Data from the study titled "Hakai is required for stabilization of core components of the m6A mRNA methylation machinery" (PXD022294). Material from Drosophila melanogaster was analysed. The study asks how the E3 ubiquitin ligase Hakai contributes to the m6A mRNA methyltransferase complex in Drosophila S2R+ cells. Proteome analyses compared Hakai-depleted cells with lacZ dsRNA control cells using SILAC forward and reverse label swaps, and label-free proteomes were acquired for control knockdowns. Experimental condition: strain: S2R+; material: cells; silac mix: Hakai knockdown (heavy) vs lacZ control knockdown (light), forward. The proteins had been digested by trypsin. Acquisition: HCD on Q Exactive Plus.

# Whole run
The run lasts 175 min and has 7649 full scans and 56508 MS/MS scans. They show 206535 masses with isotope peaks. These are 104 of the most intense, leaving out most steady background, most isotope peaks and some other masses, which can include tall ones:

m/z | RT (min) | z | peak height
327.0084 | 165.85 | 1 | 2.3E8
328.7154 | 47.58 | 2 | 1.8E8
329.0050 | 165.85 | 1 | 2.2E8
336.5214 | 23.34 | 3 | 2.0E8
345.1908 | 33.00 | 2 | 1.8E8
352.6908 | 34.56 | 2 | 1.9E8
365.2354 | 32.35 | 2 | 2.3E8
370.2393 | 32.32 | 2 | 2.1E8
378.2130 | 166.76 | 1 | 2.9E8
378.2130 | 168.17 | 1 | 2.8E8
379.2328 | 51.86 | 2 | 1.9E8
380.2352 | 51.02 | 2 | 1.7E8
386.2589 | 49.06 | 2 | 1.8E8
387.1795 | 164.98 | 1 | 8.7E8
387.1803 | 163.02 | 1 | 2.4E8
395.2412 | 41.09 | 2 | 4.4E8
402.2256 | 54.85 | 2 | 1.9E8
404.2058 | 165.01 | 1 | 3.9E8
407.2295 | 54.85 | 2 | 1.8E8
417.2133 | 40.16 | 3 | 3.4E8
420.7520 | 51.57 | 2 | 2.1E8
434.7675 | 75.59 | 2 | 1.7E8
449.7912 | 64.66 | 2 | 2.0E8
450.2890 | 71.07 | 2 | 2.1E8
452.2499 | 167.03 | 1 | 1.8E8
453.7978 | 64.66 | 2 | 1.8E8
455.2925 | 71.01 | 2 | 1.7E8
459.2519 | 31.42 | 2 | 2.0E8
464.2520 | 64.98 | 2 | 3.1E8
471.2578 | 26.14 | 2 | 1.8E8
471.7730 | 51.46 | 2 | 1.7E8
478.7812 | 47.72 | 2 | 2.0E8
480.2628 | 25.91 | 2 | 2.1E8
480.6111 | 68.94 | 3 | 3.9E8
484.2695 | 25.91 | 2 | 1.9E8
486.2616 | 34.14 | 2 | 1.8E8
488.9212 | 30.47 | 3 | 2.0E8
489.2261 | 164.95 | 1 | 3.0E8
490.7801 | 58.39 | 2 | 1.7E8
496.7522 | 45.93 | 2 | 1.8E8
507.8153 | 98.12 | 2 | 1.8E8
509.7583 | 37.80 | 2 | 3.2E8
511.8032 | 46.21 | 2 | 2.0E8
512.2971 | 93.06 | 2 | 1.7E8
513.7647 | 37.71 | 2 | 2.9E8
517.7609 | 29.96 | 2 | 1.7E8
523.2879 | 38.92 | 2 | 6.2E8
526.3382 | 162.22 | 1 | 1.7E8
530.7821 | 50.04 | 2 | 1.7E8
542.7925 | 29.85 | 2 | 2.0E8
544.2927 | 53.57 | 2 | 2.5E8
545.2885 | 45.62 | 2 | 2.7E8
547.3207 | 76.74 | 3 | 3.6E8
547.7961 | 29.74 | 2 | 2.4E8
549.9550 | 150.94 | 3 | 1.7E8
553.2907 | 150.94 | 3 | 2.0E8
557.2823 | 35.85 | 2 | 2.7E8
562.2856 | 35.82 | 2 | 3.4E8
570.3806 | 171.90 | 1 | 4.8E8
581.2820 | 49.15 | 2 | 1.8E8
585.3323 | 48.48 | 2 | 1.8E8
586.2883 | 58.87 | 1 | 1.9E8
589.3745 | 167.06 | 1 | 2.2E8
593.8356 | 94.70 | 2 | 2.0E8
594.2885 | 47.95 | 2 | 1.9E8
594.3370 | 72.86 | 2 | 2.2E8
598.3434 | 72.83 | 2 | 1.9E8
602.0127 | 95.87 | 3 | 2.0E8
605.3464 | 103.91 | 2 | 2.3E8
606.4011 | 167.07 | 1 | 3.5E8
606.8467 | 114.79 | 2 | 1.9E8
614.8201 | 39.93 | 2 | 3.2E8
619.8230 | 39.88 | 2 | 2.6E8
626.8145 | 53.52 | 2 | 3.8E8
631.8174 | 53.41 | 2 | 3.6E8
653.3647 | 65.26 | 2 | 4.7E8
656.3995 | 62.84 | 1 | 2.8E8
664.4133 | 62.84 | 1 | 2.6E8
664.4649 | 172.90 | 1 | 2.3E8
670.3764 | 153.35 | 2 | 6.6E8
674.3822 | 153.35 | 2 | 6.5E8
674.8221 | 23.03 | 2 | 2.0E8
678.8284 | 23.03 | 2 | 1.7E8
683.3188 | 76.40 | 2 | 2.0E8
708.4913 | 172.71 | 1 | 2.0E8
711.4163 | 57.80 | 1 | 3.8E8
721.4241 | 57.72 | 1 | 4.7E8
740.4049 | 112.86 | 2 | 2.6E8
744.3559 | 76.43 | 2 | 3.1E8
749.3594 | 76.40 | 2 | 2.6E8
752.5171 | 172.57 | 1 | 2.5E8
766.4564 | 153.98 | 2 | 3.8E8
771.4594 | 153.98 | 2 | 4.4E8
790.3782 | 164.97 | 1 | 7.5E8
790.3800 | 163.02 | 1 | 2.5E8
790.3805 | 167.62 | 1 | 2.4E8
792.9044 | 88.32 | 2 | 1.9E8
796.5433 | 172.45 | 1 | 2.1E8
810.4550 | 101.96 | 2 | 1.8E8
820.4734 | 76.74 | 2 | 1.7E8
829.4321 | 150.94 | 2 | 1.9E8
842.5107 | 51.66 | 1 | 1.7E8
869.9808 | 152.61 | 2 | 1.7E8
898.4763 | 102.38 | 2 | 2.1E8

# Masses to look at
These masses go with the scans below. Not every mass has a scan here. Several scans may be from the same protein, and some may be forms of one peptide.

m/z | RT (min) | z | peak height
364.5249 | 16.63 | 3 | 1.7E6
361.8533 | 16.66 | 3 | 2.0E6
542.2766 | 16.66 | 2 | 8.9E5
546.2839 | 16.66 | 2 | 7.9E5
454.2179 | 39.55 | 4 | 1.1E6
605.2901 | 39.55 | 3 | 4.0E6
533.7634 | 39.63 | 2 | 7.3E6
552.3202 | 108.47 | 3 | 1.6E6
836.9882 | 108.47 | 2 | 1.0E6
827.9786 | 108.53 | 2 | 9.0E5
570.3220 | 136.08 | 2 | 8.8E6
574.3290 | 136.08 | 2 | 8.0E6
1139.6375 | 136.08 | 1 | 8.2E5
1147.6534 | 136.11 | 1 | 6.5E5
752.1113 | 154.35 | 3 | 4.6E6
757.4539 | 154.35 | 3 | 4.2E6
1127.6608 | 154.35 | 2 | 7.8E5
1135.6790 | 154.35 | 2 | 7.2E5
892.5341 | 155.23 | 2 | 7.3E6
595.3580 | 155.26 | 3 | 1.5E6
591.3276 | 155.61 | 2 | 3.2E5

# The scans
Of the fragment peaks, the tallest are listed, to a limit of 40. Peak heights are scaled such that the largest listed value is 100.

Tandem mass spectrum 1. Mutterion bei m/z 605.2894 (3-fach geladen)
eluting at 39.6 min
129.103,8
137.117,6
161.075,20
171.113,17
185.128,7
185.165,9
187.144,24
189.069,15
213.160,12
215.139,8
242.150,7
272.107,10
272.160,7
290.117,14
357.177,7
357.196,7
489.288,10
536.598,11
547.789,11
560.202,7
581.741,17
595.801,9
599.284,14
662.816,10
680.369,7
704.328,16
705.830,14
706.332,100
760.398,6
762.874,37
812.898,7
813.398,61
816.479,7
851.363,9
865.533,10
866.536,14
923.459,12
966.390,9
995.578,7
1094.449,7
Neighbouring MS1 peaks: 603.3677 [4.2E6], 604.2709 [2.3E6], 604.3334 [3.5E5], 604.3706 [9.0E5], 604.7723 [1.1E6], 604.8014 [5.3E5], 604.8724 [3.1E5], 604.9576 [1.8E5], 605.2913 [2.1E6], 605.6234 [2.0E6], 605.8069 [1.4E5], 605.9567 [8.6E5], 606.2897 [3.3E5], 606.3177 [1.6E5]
Matched peaks:
161.075 → a2
185.128 → y1
187.144 → int(TI-CO)
189.069 → b2
215.139 → int(TI)
272.107 → b3-H2O
290.117 → b3
547.789 → y8^2+
599.284 → prec-H2O^3+
662.816 → y10^2+
680.369 → y5
706.332 → y11^2+
762.874 → y12^2+
813.398 → y13^2+
816.479 → y6
Proposed peptide: GMTISDDYDK[Label:13C(6)15N(2)]TEK[Label:13C(6)15N(2)]ER[Label:13C(6)15N(4)]
Estimated confidence: 99%
Source protein: Eukaryotic translation initiation factor 5 (eIF5, Q9VXK6)

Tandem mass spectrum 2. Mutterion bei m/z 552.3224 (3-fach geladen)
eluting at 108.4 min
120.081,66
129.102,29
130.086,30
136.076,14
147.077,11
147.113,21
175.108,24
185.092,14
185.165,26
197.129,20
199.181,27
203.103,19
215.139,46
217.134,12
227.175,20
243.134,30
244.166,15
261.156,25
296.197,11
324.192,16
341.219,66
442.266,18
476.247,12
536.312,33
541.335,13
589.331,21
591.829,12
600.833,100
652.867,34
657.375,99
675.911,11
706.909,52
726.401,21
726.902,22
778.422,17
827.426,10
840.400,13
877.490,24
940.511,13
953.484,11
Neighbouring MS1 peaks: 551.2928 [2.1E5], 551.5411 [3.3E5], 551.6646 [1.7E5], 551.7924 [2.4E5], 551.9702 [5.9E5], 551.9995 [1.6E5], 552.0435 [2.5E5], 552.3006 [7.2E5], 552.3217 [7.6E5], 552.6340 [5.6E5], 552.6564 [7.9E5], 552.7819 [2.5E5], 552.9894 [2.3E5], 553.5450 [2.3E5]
Matched peaks:
129.102 → y1-H2O
130.086 → y1-NH3
147.113 → y1
199.181 → int(II-CO)
215.139 → a2
227.175 → int(II)
243.134 → b2
244.166 → y4^2+
261.156 → y2
324.192 → b3-H2O
341.219 → int(IIN)
536.312 → y9^2+
591.829 → y10-H2O^2+
600.833 → y10^2+
657.375 → y11^2+
706.909 → y12^2+
940.511 → b8
Proposed peptide: ELVIEAERLDIINK
Estimated confidence: 90%
Source protein: Eukaryotic translation initiation factor 5 (eIF5, Q9VXK6)

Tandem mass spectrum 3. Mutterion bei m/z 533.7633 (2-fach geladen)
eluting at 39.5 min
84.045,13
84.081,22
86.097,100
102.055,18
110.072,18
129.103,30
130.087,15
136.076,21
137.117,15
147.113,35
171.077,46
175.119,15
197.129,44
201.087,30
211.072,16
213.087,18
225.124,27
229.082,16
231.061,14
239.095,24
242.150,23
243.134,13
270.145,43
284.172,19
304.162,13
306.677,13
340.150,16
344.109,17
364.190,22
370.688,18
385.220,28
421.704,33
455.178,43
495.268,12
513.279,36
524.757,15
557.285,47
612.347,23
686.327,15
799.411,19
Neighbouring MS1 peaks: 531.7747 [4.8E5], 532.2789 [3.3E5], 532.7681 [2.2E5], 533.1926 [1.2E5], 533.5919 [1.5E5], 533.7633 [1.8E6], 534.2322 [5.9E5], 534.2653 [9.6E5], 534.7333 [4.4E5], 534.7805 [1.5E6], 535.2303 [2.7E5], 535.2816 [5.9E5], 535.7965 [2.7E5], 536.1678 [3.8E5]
Matched peaks:
84.045 → a1
84.081 → imm K-NH3
86.097 → imm L/I
110.072 → imm H
129.103 → y1-H2O
130.087 → y1-NH3
147.113 → y1
197.129 → a2
225.124 → b2
231.061 → int(DD)
284.172 → y2
306.677 → y5^2+
340.150 → b3
364.190 → y6^2+
385.220 → y3
421.704 → y7^2+
455.178 → b4
495.268 → y4-H2O
513.279 → y4
524.757 → prec-H2O^2+
612.347 → y5
Proposed peptide: [Gln->pyro-Glu]-QLDDVQTHK
Estimated confidence: 99%
Source protein: Eukaryotic translation initiation factor 5 (eIF5, Q9VXK6)

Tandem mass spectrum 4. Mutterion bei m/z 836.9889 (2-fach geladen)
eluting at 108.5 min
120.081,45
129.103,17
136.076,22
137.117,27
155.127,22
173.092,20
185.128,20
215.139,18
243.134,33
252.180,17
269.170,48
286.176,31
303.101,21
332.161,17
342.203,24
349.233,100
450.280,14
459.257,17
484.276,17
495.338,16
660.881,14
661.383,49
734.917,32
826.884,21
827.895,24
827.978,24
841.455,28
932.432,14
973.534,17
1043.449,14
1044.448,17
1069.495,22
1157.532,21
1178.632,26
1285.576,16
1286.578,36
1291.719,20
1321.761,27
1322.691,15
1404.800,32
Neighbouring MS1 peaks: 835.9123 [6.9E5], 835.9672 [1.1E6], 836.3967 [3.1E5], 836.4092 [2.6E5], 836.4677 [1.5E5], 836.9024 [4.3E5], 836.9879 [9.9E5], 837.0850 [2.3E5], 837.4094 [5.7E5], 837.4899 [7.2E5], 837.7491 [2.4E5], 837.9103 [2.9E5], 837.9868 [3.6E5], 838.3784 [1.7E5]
Matched peaks:
137.117 → y1-H2O
155.127 → y1
215.139 → a2
243.134 → b2
269.170 → y2
342.203 → b3
495.338 → y4
827.978 → prec-H2O^2+
1178.632 → b10
1291.719 → b11
1404.800 → b12
Proposed peptide: ELVIEAER[Label:13C(6)15N(4)]LDIINK[Label:13C(6)15N(2)]
Estimated confidence: 55%
Source protein: Eukaryotic translation initiation factor 5 (eIF5, Q9VXK6), if the peptide is right

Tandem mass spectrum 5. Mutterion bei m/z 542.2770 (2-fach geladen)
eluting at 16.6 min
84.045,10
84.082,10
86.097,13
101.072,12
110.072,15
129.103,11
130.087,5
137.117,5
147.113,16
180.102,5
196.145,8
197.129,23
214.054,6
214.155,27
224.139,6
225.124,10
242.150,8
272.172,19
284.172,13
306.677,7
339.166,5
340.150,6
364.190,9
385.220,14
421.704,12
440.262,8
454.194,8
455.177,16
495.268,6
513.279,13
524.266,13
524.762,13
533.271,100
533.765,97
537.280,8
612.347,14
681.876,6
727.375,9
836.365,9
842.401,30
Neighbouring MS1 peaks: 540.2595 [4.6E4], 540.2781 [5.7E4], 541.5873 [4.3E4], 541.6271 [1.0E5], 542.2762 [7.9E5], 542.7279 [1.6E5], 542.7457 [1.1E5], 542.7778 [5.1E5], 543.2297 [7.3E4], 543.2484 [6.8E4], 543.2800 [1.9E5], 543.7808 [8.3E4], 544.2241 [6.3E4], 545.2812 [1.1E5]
Compared with scan 3, this peptide measures about 17.03 Da heavier. Shared peaks include scan 3's y1, y2, y3, y4, y5, y5^2+, y6^2+ and y7^2+. Shifted by that mass: that scan's b2 to 242.150.
Matched peaks:
84.045 → imm Q-NH3
84.082 → imm K-NH3
86.097 → imm L/I
101.072 → a1
110.072 → imm H
129.103 → y1-H2O
130.087 → y1-NH3
147.113 → y1
214.155 → a2
224.139 → b2-H2O
225.124 → b2-NH3
242.150 → b2
284.172 → y2
306.677 → y5^2+
339.166 → b3-H2O
340.150 → b3-NH3
364.190 → y6^2+
385.220 → y3
421.704 → y7^2+
454.194 → b4-H2O
455.177 → b4-NH3
495.268 → y4-H2O
513.279 → y4
533.271 → prec-H2O^2+
533.765 → prec-NH3^2+
612.347 → y5
727.375 → y6
842.401 → y7
Proposed peptide: QLDDVQTHK
Estimated confidence: 99%
Source protein: Eukaryotic translation initiation factor 5 (eIF5, Q9VXK6)

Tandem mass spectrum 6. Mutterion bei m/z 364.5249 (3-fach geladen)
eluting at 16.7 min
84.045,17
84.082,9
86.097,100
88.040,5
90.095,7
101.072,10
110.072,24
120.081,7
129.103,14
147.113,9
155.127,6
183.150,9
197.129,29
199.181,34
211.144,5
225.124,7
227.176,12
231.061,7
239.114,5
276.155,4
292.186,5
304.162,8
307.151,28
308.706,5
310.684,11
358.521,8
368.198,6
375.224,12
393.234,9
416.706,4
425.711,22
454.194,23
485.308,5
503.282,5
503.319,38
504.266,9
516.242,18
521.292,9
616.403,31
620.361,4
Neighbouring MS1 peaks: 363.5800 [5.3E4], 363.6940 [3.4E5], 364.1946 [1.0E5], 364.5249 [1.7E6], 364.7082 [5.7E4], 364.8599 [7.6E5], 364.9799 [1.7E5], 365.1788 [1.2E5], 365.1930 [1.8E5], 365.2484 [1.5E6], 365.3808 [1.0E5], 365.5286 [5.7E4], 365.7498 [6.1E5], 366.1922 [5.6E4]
Relative to scan 5, this peptide measures about 8.01 Da heavier. Moved by the same mass: scan 5's y1 to 155.127, y2 to 292.186, y3 to 393.234, y4 to 521.292, y5 to 620.361.
Matched peaks:
84.045 → imm Q-NH3
86.097 → imm L/I
88.040 → imm D
101.072 → a1
110.072 → imm H
155.127 → y1
225.124 → b2-NH3
231.061 → int(DD)
239.114 → int(TH)
292.186 → y2
310.684 → y5^2+
358.521 → prec-H2O^3+
368.198 → y6^2+
375.224 → y3-H2O
393.234 → y3
416.706 → y7-H2O^2+
425.711 → y7^2+
454.194 → b4-H2O
503.282 → y4-H2O
504.266 → y4-NH3
521.292 → y4
620.361 → y5
Proposed peptide: QLDDVQTHK[Label:13C(6)15N(2)]
Estimated confidence: 99%
Source protein: Eukaryotic translation initiation factor 5 (eIF5, Q9VXK6)

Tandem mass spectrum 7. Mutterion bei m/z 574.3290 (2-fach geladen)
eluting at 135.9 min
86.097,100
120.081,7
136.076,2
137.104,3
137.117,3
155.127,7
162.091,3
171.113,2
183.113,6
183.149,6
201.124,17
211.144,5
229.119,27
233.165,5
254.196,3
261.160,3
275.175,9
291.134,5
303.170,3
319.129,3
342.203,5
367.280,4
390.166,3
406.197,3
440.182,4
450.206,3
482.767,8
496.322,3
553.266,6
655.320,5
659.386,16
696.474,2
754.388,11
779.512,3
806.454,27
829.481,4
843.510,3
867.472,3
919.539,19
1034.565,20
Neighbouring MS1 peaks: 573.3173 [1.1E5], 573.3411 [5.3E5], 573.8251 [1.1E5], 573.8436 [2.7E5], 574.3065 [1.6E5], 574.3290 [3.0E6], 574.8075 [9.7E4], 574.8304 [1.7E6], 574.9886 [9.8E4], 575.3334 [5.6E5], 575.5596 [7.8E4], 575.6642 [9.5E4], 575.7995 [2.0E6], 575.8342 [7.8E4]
Matched peaks:
86.097 → imm L/I
120.081 → imm F
136.076 → imm Y
137.117 → y1-H2O
155.127 → y1
201.124 → a2
229.119 → b2
233.165 → int(IF-CO)
254.196 → y2
261.160 → int(IF)
342.203 → b3
367.280 → y3
406.197 → int(YEL)
440.182 → int(FYE)
496.322 → y4
553.266 → int(IFYE)
659.386 → y5
806.454 → y6
919.539 → y7
1034.565 → y8
Proposed peptide: IDIFYELVK[Label:13C(6)15N(2)]
Estimated confidence: 99%
Source protein: Eukaryotic translation initiation factor 5 (eIF5, Q9VXK6)

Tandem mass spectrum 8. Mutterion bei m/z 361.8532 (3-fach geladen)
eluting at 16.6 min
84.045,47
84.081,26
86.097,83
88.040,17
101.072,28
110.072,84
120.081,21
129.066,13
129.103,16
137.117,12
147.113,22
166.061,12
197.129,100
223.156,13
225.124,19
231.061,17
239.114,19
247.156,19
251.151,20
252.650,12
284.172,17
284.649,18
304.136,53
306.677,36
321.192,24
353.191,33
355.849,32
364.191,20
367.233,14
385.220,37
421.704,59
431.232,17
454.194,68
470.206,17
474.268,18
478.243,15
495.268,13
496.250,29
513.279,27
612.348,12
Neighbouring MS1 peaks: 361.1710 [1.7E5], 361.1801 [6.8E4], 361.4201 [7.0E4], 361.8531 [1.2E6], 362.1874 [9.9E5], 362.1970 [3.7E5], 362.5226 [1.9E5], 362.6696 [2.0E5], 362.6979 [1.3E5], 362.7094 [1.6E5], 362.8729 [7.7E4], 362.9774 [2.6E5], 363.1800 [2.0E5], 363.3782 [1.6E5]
Same neutral mass as scan 5, at another charge and at about the same time. Recurring here: that scan's y1, y2, y3, y4, y5, y5^2+, y6^2+ and y7^2+.
Matched peaks:
84.045 → imm Q-NH3
84.081 → imm K-NH3
86.097 → imm L/I
88.040 → imm D
101.072 → a1
110.072 → imm H
129.103 → y1-H2O
147.113 → y1
225.124 → b2-NH3
231.061 → int(DD)
239.114 → int(TH)
284.172 → y2
306.677 → y5^2+
355.849 → prec-H2O^3+
364.191 → y6^2+
385.220 → y3
421.704 → y7^2+
454.194 → b4-H2O
478.243 → y8^2+
495.268 → y4-H2O
496.250 → y4-NH3
513.279 → y4
612.348 → y5
Proposed peptide: QLDDVQTHK
Estimated confidence: 99%
Source protein: Eukaryotic translation initiation factor 5 (eIF5, Q9VXK6)

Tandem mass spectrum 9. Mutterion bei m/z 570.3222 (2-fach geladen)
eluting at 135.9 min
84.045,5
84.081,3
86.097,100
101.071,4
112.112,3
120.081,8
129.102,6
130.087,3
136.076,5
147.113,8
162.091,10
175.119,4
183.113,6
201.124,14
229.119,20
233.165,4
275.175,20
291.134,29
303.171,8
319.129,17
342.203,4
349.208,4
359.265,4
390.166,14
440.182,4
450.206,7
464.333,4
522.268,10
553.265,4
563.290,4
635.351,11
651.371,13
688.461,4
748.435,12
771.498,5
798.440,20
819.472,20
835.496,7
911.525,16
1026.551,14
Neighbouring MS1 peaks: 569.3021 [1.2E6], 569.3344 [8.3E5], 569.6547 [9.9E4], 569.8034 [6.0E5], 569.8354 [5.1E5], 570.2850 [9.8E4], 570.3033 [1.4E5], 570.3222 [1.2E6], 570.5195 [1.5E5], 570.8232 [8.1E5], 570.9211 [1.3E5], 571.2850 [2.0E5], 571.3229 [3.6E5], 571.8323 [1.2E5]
Compared with scan 7, the neutral mass is about 8.01 Da lighter. Shared peaks include that scan's b2 and b3. Moved by the same mass: scan 7's y1 to 147.113, y3 to 359.265, y5 to 651.371, y6 to 798.440, y7 to 911.525.
Matched peaks:
84.045 → imm E-H2O
84.081 → imm K-NH3
86.097 → imm L/I
120.081 → imm F
129.102 → y1-H2O
130.087 → y1-NH3
136.076 → imm Y
147.113 → y1
201.124 → a2
229.119 → b2
342.203 → b3
359.265 → y3
440.182 → int(FYE)
553.265 → int(IFYE)
651.371 → y5
798.440 → y6
911.525 → y7
1026.551 → y8
Proposed peptide: IDIFYELVK
Estimated confidence: 99%
Source protein: Eukaryotic translation initiation factor 5 (eIF5, Q9VXK6)

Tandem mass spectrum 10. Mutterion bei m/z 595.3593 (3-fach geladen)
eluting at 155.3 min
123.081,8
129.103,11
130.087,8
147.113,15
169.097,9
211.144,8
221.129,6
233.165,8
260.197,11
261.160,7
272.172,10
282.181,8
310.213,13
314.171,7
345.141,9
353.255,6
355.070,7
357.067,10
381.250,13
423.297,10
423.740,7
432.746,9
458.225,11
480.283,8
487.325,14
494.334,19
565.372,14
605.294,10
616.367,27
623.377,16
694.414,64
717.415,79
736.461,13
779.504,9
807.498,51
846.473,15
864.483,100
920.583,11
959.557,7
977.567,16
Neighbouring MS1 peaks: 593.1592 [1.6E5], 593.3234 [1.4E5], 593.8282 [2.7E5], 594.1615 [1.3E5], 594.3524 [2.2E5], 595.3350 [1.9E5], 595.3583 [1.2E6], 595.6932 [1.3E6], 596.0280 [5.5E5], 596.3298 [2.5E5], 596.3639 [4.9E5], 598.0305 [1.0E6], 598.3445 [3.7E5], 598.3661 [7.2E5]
Matched peaks:
129.103 → y1-H2O
130.087 → y1-NH3
147.113 → y1
169.097 → b2
211.144 → int(PL)
233.165 → int(LF-CO)
260.197 → y2
261.160 → int(LF)
282.181 → b3
310.213 → int(PLV)
314.171 → int(LAE)
345.141 → int(TEN)
353.255 → a4
381.250 → b4
423.297 → int(PLVL)
423.740 → y7-H2O^2+
432.746 → y7^2+
458.225 → int(TENI)
480.283 → y8-H2O^2+
487.325 → y4
494.334 → b5
565.372 → b6
616.367 → y5
623.377 → int(PLVLAE)
694.414 → b7
717.415 → y6
779.504 → a8
807.498 → b8
846.473 → y7-H2O
864.483 → y7
920.583 → b9
959.557 → y8-H2O
977.567 → y8
Proposed peptide: APLVLAELLFTENIIK
Estimated confidence: 99%
Source protein: Eukaryotic translation initiation factor 5 (eIF5, Q9VXK6)

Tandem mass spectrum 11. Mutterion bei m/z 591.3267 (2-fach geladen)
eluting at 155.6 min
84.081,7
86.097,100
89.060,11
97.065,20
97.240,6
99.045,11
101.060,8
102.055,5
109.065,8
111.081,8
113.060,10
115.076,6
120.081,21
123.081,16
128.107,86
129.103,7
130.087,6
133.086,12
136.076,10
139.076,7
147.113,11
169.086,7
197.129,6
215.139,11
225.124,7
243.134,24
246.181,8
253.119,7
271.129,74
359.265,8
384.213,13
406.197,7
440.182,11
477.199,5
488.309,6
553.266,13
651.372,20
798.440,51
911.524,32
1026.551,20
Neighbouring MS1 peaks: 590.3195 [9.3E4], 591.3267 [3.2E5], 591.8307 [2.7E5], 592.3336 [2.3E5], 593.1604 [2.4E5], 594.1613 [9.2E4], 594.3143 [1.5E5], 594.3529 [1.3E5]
Against scan 9, the neutral mass is about 42.01 Da heavier. Recurring here: that scan's y1, y3, y5, y6, y7 and y8. Moved by the same mass: that scan's b2 to 271.129, b3 to 384.213.
Matched peaks:
84.081 → imm K-NH3
86.097 → imm L/I
102.055 → imm E
120.081 → imm F
128.107 → a1
129.103 → y1-H2O
130.087 → y1-NH3
136.076 → imm Y
147.113 → y1
243.134 → a2
246.181 → y2
253.119 → b2-H2O
271.129 → b2
359.265 → y3
384.213 → b3
406.197 → int(YEL)
440.182 → int(FYE)
488.309 → y4
553.266 → int(IFYE)
651.372 → y5
798.440 → y6
911.524 → y7
1026.551 → y8
Proposed peptide: [Acetyl]-IDIFYELVK
Estimated confidence: 85%
Source protein: Eukaryotic translation initiation factor 5 (eIF5, Q9VXK6)

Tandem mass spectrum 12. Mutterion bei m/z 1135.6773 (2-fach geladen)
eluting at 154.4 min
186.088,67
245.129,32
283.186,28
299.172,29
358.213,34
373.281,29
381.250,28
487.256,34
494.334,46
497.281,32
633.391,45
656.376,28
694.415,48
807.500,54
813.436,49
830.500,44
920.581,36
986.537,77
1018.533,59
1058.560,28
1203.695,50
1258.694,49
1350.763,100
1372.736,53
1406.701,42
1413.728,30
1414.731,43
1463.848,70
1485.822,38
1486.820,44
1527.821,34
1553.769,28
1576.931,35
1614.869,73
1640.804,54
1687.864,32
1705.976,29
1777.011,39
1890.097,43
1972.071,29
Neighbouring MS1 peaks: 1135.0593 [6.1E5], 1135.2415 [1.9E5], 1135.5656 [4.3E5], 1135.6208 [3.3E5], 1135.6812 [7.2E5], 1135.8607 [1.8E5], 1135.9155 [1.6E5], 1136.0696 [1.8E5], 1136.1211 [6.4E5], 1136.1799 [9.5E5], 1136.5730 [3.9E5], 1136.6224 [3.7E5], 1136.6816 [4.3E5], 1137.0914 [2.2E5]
Against scan 10, this peptide measures about 486.28 Da heavier. The peaks in common include that scan's b4, b5, b7, b8 and b9. Shifted by that mass: that scan's y1 to 633.391 (y5 here), y6 to 1203.695 (y10 here), y7 to 1350.763 (y11 here), y8 to 1463.848 (y12 here).
Matched peaks:
283.186 → y2
381.250 → b4
494.334 → b5
497.281 → y4
633.391 → y5
694.415 → b7
807.500 → b8
920.581 → b9
1203.695 → y10
1350.763 → y11
1463.848 → y12
1576.931 → y13
1705.976 → y14
1777.011 → y15
1890.097 → y16
Proposed peptide: APLVLAELLFTENIIK[Label:13C(6)15N(2)]DVQK[Label:13C(6)15N(2)]
Estimated confidence: 99%
Source protein: Eukaryotic translation initiation factor 5 (eIF5, Q9VXK6)

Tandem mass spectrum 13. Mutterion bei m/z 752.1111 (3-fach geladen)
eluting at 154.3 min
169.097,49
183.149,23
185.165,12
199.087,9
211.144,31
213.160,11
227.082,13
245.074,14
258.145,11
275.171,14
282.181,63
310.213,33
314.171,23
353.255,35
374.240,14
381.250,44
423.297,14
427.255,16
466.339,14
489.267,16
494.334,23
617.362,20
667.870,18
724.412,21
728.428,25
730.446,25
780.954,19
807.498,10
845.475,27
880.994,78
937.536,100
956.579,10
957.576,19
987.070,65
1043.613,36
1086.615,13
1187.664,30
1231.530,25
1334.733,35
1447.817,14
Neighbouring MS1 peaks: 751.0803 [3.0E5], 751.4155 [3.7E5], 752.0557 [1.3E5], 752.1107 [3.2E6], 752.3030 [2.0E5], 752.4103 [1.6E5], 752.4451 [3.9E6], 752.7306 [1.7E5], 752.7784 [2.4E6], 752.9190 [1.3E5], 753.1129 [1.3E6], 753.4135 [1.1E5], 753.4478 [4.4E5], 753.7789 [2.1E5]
Compared with scan 12, the neutral mass is about 16.03 Da lighter. The peaks in common include that scan's b4, b5 and b8. Shifted by that mass: scan 12's y5 to 617.362, y10 to 1187.664, y11 to 1334.733, y12 to 1447.817.
Matched peaks:
169.097 → b2
183.149 → int(PL-CO)
185.165 → int(LV-CO)
211.144 → int(PL)
213.160 → int(LV)
258.145 → y2-NH3
275.171 → y2
282.181 → b3
310.213 → int(PLV)
314.171 → int(LAE)
353.255 → a4
374.240 → y3
381.250 → b4
423.297 → int(PLVL)
427.255 → int(LAEL)
466.339 → a5
489.267 → y4
494.334 → b5
617.362 → y5
667.870 → y11^2+
724.412 → y12^2+
728.428 → y19^3+
730.446 → y6
780.954 → y13^2+
807.498 → b8
845.475 → y14^2+
880.994 → y15^2+
937.536 → y16^2+
957.576 → y8
987.070 → y17^2+
1043.613 → y18^2+
1086.615 → y9
1187.664 → y10
1334.733 → y11
1447.817 → y12
Proposed peptide: APLVLAELLFTENIIKDVQK
Estimated confidence: 99%
Source protein: Eukaryotic translation initiation factor 5 (eIF5, Q9VXK6)

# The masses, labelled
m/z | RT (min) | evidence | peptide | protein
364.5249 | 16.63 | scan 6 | QLDDVQTHK[Label:13C(6)15N(2)] | eIF5
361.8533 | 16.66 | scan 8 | QLDDVQTHK | eIF5
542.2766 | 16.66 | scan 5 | QLDDVQTHK | eIF5
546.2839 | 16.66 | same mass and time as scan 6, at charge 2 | QLDDVQTHK[Label:13C(6)15N(2)] | eIF5
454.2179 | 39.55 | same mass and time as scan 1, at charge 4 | GMTISDDYDK[Label:13C(6)15N(2)]TEK[Label:13C(6)15N(2)]ER[Label:13C(6)15N(4)] | eIF5
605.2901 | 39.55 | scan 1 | GMTISDDYDK[Label:13C(6)15N(2)]TEK[Label:13C(6)15N(2)]ER[Label:13C(6)15N(4)] | eIF5
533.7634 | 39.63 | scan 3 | [Gln->pyro-Glu]-QLDDVQTHK | eIF5
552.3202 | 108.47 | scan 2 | ELVIEAERLDIINK | eIF5
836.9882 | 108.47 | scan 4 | ELVIEAER[Label:13C(6)15N(4)]LDIINK[Label:13C(6)15N(2)] (uncertain) | eIF5, if the peptide is right
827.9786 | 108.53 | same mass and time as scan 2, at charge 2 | ELVIEAERLDIINK | eIF5
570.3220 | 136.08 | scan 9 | IDIFYELVK | eIF5
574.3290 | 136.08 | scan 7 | IDIFYELVK[Label:13C(6)15N(2)] | eIF5
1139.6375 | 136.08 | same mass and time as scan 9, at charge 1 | IDIFYELVK | eIF5
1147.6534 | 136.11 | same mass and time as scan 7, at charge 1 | IDIFYELVK[Label:13C(6)15N(2)] | eIF5
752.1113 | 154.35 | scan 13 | APLVLAELLFTENIIKDVQK | eIF5
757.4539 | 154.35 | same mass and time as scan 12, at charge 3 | APLVLAELLFTENIIK[Label:13C(6)15N(2)]DVQK[Label:13C(6)15N(2)] | eIF5
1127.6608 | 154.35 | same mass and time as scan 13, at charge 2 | APLVLAELLFTENIIKDVQK | eIF5
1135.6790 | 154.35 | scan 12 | APLVLAELLFTENIIK[Label:13C(6)15N(2)]DVQK[Label:13C(6)15N(2)] | eIF5
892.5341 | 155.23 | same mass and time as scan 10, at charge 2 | APLVLAELLFTENIIK | eIF5
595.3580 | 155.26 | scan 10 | APLVLAELLFTENIIK | eIF5
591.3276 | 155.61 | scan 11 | [Acetyl]-IDIFYELVK | eIF5

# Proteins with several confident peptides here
- Scans 1, 2, 3, 5, 6, 7, 8, 9, 10, 11, 12 and 13: 6 peptides of Eukaryotic translation initiation factor 5 (eIF5, Q9VXK6). These scans cover residues 246-269 and 276-318 of its 464 residues. Scan 4 may belong here too.